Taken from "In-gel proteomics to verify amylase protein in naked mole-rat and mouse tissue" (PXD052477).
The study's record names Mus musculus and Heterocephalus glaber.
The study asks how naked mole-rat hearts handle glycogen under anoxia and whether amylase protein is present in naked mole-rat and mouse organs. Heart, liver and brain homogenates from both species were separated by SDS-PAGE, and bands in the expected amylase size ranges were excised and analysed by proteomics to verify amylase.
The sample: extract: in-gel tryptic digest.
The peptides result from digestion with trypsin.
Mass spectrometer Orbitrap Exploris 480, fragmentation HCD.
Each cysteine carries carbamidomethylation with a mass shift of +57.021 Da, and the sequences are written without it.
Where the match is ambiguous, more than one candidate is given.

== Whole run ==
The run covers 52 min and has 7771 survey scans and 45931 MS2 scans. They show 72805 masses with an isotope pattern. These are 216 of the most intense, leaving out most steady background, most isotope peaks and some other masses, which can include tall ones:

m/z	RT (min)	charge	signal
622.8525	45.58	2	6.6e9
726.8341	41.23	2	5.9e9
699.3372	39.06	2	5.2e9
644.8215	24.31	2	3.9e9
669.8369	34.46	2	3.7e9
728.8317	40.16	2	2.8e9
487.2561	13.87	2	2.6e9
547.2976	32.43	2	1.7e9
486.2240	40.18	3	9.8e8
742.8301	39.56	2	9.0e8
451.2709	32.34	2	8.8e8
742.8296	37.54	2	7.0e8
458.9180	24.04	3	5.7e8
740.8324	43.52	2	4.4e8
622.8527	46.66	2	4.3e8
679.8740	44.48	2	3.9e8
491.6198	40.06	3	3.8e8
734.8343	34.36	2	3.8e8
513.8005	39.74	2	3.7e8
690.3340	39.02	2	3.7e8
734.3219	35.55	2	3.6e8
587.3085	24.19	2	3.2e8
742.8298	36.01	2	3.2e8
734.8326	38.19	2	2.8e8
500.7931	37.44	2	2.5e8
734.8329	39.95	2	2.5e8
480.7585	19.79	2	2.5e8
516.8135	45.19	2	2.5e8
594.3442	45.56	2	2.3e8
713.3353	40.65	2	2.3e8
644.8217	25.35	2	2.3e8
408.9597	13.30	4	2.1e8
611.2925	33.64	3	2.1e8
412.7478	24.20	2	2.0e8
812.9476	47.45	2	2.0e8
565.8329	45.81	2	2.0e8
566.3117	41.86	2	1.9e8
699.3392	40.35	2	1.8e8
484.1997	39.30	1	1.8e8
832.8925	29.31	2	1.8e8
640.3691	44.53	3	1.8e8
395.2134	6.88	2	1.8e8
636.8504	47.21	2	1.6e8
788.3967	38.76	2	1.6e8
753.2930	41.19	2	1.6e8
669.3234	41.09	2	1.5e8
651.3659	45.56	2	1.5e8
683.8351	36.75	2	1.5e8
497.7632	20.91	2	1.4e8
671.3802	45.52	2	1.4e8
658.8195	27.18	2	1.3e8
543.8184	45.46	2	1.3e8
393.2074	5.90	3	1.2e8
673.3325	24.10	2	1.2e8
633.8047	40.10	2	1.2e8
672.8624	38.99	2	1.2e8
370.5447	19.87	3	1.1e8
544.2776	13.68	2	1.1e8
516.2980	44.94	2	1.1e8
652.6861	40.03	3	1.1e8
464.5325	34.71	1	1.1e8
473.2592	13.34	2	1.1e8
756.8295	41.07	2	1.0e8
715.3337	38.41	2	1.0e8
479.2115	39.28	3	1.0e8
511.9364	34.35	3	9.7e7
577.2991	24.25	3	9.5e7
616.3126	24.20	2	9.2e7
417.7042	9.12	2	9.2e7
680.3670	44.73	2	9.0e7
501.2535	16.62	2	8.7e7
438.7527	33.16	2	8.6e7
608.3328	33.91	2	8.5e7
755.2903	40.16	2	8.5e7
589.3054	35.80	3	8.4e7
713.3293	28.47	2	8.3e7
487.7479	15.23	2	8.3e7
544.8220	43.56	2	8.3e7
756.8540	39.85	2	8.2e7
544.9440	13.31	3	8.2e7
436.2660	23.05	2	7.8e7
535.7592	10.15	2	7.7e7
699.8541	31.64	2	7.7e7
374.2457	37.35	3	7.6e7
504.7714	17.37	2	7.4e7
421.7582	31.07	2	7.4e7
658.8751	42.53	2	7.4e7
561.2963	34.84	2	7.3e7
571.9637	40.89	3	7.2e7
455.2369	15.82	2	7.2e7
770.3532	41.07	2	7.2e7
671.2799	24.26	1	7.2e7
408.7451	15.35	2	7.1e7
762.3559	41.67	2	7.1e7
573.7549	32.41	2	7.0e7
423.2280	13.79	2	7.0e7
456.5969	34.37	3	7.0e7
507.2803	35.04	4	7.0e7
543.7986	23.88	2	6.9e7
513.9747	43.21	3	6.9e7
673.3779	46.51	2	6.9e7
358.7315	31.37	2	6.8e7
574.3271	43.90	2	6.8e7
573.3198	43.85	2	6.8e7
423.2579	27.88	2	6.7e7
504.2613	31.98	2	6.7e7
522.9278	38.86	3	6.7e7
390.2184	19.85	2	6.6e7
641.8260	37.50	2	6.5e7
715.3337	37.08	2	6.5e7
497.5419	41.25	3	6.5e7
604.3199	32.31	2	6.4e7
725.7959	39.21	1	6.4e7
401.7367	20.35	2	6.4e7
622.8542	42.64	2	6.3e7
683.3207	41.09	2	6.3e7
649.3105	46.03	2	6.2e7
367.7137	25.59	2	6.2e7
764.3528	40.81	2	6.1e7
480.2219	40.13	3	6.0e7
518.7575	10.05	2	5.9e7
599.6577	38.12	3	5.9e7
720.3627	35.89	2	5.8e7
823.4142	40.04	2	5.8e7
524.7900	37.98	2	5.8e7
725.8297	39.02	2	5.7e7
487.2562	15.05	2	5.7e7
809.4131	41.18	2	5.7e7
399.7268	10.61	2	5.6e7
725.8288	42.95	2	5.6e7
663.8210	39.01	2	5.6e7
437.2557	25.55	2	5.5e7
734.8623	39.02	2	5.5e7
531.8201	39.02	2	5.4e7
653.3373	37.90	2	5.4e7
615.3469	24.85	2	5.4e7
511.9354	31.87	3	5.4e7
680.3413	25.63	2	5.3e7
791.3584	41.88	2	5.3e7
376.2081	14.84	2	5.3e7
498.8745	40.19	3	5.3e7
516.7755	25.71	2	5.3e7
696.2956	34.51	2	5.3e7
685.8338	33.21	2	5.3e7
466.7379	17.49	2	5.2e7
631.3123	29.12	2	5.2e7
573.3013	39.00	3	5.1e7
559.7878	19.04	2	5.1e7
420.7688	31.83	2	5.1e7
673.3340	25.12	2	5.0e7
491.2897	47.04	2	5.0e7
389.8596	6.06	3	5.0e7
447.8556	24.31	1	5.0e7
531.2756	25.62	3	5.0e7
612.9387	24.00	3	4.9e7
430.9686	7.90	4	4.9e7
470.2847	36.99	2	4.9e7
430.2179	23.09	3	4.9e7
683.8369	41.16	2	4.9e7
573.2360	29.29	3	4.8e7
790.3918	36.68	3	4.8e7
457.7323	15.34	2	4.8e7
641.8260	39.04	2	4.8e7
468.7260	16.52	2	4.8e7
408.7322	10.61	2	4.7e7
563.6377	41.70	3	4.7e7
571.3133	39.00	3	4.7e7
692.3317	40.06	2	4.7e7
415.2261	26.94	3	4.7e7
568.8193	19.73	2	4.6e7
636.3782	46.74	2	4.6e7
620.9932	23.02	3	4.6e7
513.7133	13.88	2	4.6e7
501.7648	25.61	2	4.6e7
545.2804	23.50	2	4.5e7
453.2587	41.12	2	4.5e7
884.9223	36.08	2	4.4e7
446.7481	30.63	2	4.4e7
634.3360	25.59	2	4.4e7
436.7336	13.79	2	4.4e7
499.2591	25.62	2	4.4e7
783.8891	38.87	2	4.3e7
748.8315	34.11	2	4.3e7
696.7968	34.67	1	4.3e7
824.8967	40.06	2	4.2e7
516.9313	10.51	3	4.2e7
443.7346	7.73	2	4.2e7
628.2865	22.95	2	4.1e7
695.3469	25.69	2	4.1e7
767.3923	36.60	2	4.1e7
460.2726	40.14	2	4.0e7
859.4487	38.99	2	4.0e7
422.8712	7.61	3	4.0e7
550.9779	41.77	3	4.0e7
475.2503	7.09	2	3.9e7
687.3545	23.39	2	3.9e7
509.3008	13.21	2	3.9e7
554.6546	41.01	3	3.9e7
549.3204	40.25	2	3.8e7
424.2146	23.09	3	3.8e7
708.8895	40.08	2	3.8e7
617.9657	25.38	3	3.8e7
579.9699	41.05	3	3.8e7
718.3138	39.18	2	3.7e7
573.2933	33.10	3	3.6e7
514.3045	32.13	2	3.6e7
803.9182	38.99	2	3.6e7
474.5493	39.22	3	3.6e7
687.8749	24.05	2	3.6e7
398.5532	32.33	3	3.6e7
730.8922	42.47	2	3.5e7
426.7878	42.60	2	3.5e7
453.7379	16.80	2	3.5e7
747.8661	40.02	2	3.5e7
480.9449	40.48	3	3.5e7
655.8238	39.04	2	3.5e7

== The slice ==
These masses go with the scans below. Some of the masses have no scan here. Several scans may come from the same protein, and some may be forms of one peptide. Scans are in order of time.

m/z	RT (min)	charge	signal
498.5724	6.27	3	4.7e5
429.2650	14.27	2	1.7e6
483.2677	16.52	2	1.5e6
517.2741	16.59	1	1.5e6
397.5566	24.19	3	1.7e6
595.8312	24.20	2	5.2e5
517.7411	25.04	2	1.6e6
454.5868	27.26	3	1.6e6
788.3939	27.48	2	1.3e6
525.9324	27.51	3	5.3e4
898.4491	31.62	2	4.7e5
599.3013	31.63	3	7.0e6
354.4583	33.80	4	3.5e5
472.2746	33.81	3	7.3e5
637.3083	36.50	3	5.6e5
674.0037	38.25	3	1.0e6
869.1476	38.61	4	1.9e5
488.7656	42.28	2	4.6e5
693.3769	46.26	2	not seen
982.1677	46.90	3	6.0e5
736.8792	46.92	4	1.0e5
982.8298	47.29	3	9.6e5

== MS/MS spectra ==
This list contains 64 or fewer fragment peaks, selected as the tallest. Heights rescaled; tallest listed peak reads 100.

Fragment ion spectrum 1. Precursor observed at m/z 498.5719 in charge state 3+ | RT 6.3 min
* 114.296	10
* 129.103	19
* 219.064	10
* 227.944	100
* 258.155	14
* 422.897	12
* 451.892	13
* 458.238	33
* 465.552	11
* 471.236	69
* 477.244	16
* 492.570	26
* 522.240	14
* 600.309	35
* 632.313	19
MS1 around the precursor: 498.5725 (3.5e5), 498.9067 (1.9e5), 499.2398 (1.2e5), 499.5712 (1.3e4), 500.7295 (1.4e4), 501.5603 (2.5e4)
Proposed peptide: unidentified

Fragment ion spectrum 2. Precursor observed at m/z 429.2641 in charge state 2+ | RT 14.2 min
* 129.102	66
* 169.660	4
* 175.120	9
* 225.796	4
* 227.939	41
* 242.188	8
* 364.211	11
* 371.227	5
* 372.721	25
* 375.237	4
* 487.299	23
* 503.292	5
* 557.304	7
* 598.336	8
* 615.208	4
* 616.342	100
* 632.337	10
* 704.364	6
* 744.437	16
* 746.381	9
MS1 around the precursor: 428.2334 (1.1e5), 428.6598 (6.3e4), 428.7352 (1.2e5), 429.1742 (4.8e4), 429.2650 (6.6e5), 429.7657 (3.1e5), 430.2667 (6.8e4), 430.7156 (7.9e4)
Proposed peptide: no confident match

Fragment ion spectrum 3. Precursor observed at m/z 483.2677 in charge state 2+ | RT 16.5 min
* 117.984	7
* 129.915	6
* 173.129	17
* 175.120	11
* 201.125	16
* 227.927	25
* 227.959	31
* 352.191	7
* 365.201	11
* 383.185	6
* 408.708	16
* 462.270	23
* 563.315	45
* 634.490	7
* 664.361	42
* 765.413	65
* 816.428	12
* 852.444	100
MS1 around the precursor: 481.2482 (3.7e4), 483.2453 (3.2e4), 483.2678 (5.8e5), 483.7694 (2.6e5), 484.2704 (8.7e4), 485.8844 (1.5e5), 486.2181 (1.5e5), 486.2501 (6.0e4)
Proposed peptide: ISTTTTSVR, 99%
Protein: NADPH--cytochrome P450 reductase (POR, G5BG65, Heterocephalus glaber)
Ions assigned: 175.12 (y1), 462.27 (y4), 563.32 (y5), 664.36 (y6), 765.41 (y7), 852.44 (y8), 201.13 (b2), 173.13 (a2)

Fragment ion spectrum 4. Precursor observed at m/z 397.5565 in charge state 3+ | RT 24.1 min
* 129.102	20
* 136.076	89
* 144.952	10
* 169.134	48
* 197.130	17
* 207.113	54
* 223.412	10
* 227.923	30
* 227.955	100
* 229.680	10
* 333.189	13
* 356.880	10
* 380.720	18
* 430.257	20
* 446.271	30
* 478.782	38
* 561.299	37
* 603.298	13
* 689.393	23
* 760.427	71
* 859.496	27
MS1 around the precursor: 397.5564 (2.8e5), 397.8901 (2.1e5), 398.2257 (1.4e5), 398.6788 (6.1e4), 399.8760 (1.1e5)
Proposed peptide: YAPVAKDLASR, 99%
Protein: Succinate dehydrogenase [ubiquinone] flavoprotein subunit, mitochondrial (Sdha, G5BPG8, Heterocephalus glaber)
Ions assigned: 333.19 (y3), 446.27 (y4), 561.30 (y5), 689.39 (y6), 760.43 (y7), 380.72 (y7(2+)), 859.50 (y8), 430.26 (y8(2+)), 478.78 (y9(2+)), 207.11 (a2), 169.13 (PV-CO internal), 197.13 (PV internal), 136.08 (imm(Y))

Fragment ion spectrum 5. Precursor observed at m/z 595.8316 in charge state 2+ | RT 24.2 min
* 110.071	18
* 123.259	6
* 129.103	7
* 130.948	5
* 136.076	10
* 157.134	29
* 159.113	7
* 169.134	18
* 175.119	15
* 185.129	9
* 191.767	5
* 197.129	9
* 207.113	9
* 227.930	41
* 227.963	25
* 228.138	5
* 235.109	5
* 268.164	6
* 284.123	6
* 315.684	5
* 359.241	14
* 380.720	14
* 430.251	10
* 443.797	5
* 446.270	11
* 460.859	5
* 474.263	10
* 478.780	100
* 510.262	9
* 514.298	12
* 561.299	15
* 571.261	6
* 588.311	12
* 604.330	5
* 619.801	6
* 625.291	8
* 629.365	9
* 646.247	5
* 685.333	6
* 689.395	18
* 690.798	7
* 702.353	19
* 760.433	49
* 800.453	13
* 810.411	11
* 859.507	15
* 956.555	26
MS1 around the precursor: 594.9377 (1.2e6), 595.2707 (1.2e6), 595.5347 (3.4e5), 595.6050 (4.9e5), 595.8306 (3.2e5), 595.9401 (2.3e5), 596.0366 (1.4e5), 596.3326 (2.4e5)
The same neutral mass as scan 4, in a different charge state and at about the same time. Shared peaks include scan 4's y4, y5, y6, y7, y7(2+), y8, y8(2+) and y9(2+).
Proposed peptide: YAPVAKDLASR, 99%
Protein: Succinate dehydrogenase [ubiquinone] flavoprotein subunit, mitochondrial (Sdha, G5BPG8, Heterocephalus glaber)
Ions assigned: 175.12 (y1), 446.27 (y4), 561.30 (y5), 689.40 (y6), 760.43 (y7), 380.72 (y7(2+)), 859.51 (y8), 430.25 (y8(2+)), 956.56 (y9), 478.78 (y9(2+)), 514.30 (y10(2+)), 235.11 (b2), 315.68 (b6(2+)), 207.11 (a2), 157.13 (LA-CO internal), 169.13 (PV-CO internal), 185.13 (LA internal), 197.13 (PV internal), 268.16 (APV internal), 136.08 (imm(Y))

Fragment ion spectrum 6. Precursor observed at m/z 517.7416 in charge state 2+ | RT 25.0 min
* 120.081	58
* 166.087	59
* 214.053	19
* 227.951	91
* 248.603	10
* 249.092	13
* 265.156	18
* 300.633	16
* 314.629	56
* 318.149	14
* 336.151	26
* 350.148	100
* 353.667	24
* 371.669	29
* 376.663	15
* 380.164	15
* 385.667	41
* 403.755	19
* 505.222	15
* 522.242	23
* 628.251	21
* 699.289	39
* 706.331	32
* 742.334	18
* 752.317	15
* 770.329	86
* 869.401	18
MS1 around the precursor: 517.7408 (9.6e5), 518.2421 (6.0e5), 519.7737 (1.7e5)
Proposed peptide: TM(+15.99)QNHAAVF, 98%
Protein: Succinate dehydrogenase [ubiquinone] flavoprotein subunit, mitochondrial (Sdha, G5BPG8, Heterocephalus glaber)
Ions assigned: 166.09 (y1), 265.16 (y2), 249.09 (b2), 628.25 (b5), 314.63 (b5(2+)), 699.29 (b6), 350.15 (b6(2+)), 770.33 (b7), 385.67 (b7(2+)), 869.40 (b8), 706.33 (b7-CH4SO), 752.32 (b7-H2O), 376.66 (b7-H2O(2+)), 742.33 (a7), 120.08 (imm(F))

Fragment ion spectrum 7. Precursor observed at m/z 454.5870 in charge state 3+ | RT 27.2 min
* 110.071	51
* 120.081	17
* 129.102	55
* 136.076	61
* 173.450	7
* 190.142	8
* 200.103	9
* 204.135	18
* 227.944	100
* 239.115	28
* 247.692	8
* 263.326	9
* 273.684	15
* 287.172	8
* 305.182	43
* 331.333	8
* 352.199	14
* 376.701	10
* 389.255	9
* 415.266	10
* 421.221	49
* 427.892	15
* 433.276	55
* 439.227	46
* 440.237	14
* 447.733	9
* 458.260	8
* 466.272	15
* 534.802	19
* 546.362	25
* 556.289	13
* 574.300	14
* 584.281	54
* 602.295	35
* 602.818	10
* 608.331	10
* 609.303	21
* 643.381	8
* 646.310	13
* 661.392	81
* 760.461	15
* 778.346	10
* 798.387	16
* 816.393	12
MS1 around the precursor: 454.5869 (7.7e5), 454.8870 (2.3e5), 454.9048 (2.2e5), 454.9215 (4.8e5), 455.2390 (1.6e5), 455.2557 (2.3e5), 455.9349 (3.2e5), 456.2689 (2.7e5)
Proposed peptide: HTLSYVDIKTGK, 99%
Protein: Succinate dehydrogenase [ubiquinone] flavoprotein subunit, mitochondrial (Sdha, G5BPG8, Heterocephalus glaber)
Ions assigned: 204.14 (y2), 305.18 (y3), 433.28 (y4), 546.36 (y5), 273.68 (y5(2+)), 661.39 (y6), 760.46 (y7), 239.12 (b2), 352.20 (b3), 439.23 (b4), 602.30 (b5), 816.39 (b7), 608.33 (b11(2+)), 129.10 (y1-H2O), 287.17 (y3-H2O), 415.27 (y4-H2O), 643.38 (y6-H2O), 421.22 (b4-H2O), 584.28 (b5-H2O), 798.39 (b7-H2O), 574.30 (a5), 458.26 (DIKT internal), 110.07 (imm(H)), 136.08 (imm(Y))

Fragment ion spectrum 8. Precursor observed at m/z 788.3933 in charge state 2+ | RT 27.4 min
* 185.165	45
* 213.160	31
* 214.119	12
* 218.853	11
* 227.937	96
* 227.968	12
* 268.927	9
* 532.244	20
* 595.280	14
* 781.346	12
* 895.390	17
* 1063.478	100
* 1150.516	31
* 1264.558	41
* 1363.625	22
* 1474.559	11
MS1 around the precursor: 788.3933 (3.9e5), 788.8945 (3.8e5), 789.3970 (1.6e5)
Proposed peptide: VIVNSPANADYQER, 99%
Protein: LIM domain-binding protein 3 isoform X2 (Ldb3, A0AAX6S1L4, Heterocephalus glaber)
Ions assigned: 595.28 (y4), 781.35 (y6), 895.39 (y7), 1063.48 (y9), 532.24 (y9(2+)), 1150.52 (y10), 1264.56 (y11), 1363.63 (y12), 213.16 (b2), 185.17 (a2), 214.12 (VN internal)

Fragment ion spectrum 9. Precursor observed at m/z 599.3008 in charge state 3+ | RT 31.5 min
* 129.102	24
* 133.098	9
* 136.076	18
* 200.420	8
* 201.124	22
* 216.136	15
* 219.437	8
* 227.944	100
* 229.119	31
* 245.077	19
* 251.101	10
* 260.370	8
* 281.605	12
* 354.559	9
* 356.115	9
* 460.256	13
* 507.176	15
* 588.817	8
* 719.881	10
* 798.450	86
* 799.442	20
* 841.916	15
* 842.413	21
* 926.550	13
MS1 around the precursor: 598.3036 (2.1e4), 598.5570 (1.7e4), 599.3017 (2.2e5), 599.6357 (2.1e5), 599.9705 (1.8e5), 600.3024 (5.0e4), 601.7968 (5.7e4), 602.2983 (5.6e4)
Proposed peptide: IDEFDYSKPIQGQQK, 99%
Protein: Succinate dehydrogenase [ubiquinone] flavoprotein subunit, mitochondrial (Sdha, G5BPG8, Heterocephalus glaber)
Ions assigned: 460.26 (y4), 798.45 (y7), 926.55 (y8), 588.82 (y10(2+)), 719.88 (y12(2+)), 841.92 (y14(2+)), 229.12 (b2), 129.10 (y1-H2O), 201.12 (a2), 216.14 (SK internal), 245.08 (DE internal), 507.18 (DEFD internal), 136.08 (imm(Y)), 842.41 (y14(2+)+i)

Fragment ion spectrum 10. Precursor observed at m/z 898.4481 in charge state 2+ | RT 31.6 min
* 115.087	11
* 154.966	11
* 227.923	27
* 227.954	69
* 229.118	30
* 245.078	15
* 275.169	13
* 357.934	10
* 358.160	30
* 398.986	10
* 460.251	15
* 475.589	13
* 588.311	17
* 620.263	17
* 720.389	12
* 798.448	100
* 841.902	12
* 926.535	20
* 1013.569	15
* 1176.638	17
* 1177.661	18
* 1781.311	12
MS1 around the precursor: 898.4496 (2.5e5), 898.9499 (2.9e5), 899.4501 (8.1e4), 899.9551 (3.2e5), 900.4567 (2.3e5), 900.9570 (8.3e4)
Same neutral mass as scan 9, in a different charge state and at about the same time. The peaks in common include scan 9's b2, y4, y7, y8 and y14(2+).
Proposed peptide: IDEFDYSKPIQGQQK, 99%
Protein: Succinate dehydrogenase [ubiquinone] flavoprotein subunit, mitochondrial (Sdha, G5BPG8, Heterocephalus glaber)
Ions assigned: 275.17 (y2), 460.25 (y4), 588.31 (y5), 798.45 (y7), 926.54 (y8), 1013.57 (y9), 1176.64 (y10), 841.90 (y14(2+)), 229.12 (b2), 358.16 (b3), 620.26 (b5), 245.08 (DE internal)

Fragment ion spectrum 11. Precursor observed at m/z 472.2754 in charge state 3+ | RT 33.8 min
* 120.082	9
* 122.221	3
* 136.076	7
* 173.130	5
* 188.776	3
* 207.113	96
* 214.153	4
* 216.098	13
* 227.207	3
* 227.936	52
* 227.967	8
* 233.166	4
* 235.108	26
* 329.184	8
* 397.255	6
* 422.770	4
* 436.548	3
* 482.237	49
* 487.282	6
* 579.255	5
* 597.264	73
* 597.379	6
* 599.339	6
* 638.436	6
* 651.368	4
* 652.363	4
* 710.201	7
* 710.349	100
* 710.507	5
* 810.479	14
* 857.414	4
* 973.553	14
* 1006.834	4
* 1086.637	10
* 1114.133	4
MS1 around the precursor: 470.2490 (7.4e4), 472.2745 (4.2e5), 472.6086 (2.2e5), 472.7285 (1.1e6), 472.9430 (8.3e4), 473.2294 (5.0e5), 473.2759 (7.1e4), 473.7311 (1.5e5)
Proposed peptide: ISQLYGDLKHLK, 90%
Protein: Succinate dehydrogenase [ubiquinone] flavoprotein subunit, mitochondrial (Sdha, G5BPG8, Heterocephalus glaber)
Ions assigned: 397.26 (y3), 638.44 (y5), 810.48 (y7), 973.55 (y8), 487.28 (y8(2+)), 1086.64 (y9), 651.37 (y11(2+)), 329.18 (b3), 599.34 (y10-NH3(2+)), 173.13 (a2), 136.08 (imm(Y))

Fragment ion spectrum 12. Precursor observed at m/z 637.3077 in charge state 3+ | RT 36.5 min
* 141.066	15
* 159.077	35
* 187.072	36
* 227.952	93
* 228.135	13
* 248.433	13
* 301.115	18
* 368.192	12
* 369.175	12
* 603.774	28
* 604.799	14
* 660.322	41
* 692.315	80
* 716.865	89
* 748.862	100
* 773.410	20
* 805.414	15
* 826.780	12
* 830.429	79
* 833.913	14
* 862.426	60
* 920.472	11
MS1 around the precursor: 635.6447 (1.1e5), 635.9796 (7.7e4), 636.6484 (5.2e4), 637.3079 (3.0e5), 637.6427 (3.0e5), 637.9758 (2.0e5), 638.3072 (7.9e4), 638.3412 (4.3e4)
Proposed peptide: GEGGILINSEGERFM(+15.99)ER, 90%
Protein: Succinate dehydrogenase [ubiquinone] flavoprotein subunit, mitochondrial (Sdha, G5BPG8, Heterocephalus glaber)
Ions assigned: 692.32 (y11(2+)), 748.86 (y12(2+)), 805.41 (y13(2+)), 833.91 (y14(2+)), 862.43 (y15(2+)), 187.07 (b2), 301.12 (b4), 369.18 (y5-NH3(2+)), 660.32 (y11-CH4SO(2+)), 716.87 (y12-CH4SO(2+)), 773.41 (y13-CH4SO(2+)), 830.43 (y15-CH4SO(2+)), 159.08 (a2), 228.14 (IN internal)

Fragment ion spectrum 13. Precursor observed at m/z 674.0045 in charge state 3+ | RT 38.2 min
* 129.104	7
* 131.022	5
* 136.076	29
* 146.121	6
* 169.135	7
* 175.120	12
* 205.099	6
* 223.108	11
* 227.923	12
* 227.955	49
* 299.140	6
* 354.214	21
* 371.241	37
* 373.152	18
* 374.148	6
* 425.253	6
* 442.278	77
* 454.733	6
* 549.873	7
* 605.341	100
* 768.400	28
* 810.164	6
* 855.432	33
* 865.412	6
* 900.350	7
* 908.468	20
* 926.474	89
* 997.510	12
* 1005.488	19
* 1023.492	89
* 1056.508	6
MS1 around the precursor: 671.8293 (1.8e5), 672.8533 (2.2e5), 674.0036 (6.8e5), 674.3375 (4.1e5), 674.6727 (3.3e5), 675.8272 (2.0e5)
Proposed peptide: unknown

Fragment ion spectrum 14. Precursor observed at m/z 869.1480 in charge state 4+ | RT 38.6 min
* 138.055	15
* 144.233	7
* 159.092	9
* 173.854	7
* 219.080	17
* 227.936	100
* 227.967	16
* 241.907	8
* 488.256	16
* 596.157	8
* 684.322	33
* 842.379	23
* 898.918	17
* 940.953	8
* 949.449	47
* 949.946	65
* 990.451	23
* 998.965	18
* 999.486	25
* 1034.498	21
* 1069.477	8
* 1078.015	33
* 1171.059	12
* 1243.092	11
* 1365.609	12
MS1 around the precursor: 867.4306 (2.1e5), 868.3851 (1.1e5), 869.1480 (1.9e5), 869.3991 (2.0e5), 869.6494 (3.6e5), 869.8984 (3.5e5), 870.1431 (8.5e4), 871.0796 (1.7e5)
Proposed peptide: AM(+15.99)LGVQEEDGSWSAVTLSNDHNAQNDREVER, 90%
Protein: [Pyruvate dehydrogenase [acetyl-transferring]]-phosphatase 1, mitochondrial (PDP1, A0A0P6JHF3, Heterocephalus glaber)
Ions assigned: 684.32 (y11(2+)), 842.38 (y14(2+)), 898.92 (y15(2+)), 949.45 (y16(2+)), 998.97 (y17(2+)), 1034.50 (y18(2+)), 1078.02 (y19(2+)), 1171.06 (y20(2+)), 1243.09 (y22(2+)), 219.08 (b2), 488.26 (b5), 990.45 (y17-NH3(2+)), 1069.48 (b11-CH4SO), 159.09 (imm(W)), 949.95 (y16(2+)+i)

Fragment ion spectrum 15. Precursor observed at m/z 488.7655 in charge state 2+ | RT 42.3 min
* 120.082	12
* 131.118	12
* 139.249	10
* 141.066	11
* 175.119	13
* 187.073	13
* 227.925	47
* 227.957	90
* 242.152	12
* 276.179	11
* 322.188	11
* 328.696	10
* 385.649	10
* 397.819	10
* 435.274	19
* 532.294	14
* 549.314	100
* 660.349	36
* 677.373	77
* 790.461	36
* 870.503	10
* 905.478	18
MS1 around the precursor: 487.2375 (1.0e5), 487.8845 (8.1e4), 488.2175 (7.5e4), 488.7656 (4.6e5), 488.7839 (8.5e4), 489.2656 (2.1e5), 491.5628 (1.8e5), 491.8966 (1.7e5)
Proposed peptide: ADLQNLFR, 99%
Protein: Carnitine O-palmitoyltransferase 1, muscle isoform (Cpt1b, A0AAX6P7S1, Heterocephalus glaber)
Ions assigned: 175.12 (y1), 322.19 (y2), 435.27 (y3), 549.31 (y4), 677.37 (y5), 790.46 (y6), 905.48 (y7), 187.07 (b2), 532.29 (y4-NH3), 660.35 (y5-NH3), 242.15 (LQ internal), 120.08 (imm(F))

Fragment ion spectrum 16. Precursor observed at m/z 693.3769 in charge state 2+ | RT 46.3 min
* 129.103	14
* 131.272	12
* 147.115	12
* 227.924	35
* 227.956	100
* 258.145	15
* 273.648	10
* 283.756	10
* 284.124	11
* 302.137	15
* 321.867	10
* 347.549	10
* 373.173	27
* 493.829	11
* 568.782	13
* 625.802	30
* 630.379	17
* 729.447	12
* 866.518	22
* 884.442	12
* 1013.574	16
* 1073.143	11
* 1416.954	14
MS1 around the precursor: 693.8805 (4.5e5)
Proposed peptide: (+42.01)-STAAFHVAGLLEK, 99%
Protein: Cullin-associated NEDD8-dissociated protein 2 isoform X1 (Cand2, A0AAX6QCM5, Heterocephalus glaber)
Ions assigned: 147.12 (y1), 630.38 (y6), 729.45 (y7), 866.52 (y8), 1013.57 (y9), 302.14 (b3), 373.17 (b4), 884.44 (b9), 129.10 (y1-H2O), 258.15 (y2-H2O), 284.12 (b3-H2O)

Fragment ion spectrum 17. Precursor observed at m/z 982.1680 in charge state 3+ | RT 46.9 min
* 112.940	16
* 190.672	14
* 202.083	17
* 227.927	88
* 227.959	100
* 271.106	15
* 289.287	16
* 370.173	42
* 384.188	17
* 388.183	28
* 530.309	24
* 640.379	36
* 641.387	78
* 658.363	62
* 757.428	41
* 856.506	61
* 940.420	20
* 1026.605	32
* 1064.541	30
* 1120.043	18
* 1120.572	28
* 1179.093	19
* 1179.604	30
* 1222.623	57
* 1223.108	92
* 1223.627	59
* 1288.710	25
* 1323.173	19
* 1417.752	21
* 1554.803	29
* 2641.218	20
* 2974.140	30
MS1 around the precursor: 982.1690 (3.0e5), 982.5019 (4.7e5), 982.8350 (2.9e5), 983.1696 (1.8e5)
Proposed peptide: VSNSISTQYPVVDHEFDAVVVGAGGAGLR, 90%
Protein: Succinate dehydrogenase [ubiquinone] flavoprotein subunit, mitochondrial (Sdha, G5BPG8, Heterocephalus glaber)
Ions assigned: 530.31 (y6), 658.36 (y8), 757.43 (y9), 856.51 (y10), 1026.61 (y12), 1288.71 (y14), 1417.75 (y15), 1554.80 (y16), 1064.54 (y21(2+)), 1179.09 (y23(2+)), 1222.62 (y24(2+)), 388.18 (b4), 1120.04 (y22-NH3(2+)), 370.17 (b4-H2O), 202.08 (SN internal), 1179.60 (y23(2+)+i)

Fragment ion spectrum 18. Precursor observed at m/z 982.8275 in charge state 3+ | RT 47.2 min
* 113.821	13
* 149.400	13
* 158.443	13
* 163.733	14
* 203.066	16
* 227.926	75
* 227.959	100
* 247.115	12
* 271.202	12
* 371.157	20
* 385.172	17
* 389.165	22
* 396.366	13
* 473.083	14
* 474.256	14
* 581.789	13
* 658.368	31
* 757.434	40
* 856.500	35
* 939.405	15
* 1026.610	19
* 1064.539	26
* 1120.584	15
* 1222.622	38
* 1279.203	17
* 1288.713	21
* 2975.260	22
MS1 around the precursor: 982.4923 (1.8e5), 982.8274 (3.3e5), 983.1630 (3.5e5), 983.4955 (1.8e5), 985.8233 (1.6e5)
Proposed peptide: VSN(+0.98)SISTQYPVVDHEFDAVVVGAGGAGLR selected as M+1, 90%
Protein: Succinate dehydrogenase [ubiquinone] flavoprotein subunit, mitochondrial (Sdha, G5BPG8, Heterocephalus glaber)
Ions assigned: 658.37 (y8), 757.43 (y9), 856.50 (y10), 1026.61 (y12), 1288.71 (y14), 1064.54 (y21(2+)), 1222.62 (y24(2+)), 389.17 (b4), 371.16 (b4-H2O)

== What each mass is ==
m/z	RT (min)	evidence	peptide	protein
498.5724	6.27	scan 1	unassigned	-
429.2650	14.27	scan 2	unassigned	-
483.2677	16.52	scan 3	ISTTTTSVR	POR
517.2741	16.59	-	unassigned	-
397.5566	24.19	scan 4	YAPVAKDLASR	Sdha
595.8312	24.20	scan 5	YAPVAKDLASR	Sdha
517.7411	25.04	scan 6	TM(+15.99)QNHAAVF	Sdha
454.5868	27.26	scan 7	HTLSYVDIKTGK	Sdha
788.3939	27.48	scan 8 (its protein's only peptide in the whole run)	VIVNSPANADYQER	Ldb3 (rests on one peptide)
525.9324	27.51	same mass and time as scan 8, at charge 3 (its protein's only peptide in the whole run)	VIVNSPANADYQER	Ldb3 (rests on one peptide)
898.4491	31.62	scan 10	IDEFDYSKPIQGQQK	Sdha
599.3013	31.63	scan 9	IDEFDYSKPIQGQQK	Sdha
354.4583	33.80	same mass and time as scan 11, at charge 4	ISQLYGDLKHLK	Sdha
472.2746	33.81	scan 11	ISQLYGDLKHLK	Sdha
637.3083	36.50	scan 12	GEGGILINSEGERFM(+15.99)ER	Sdha
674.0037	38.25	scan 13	unassigned	-
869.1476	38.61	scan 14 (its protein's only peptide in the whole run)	AM(+15.99)LGVQEEDGSWSAVTLSNDHNAQNDREVER	PDP1 (rests on one peptide)
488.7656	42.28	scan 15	ADLQNLFR	Cpt1b
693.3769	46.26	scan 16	(+42.01)-STAAFHVAGLLEK	Cand2
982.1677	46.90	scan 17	VSNSISTQYPVVDHEFDAVVVGAGGAGLR	Sdha
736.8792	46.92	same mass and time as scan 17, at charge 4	VSNSISTQYPVVDHEFDAVVVGAGGAGLR	Sdha
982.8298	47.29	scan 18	VSN(+0.98)SISTQYPVVDHEFDAVVVGAGGAGLR selected as M+1	Sdha

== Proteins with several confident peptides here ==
- Scans 4, 5, 6, 7, 9, 10, 11, 12, 17 and 18: 7 peptides of Succinate dehydrogenase [ubiquinone] flavoprotein subunit, mitochondrial (Sdha, G5BPG8, Heterocephalus glaber). These scans cover residues 48-76, 314-341, 519-527, 540-551, 602-616 and 626-637 of its 665 residues.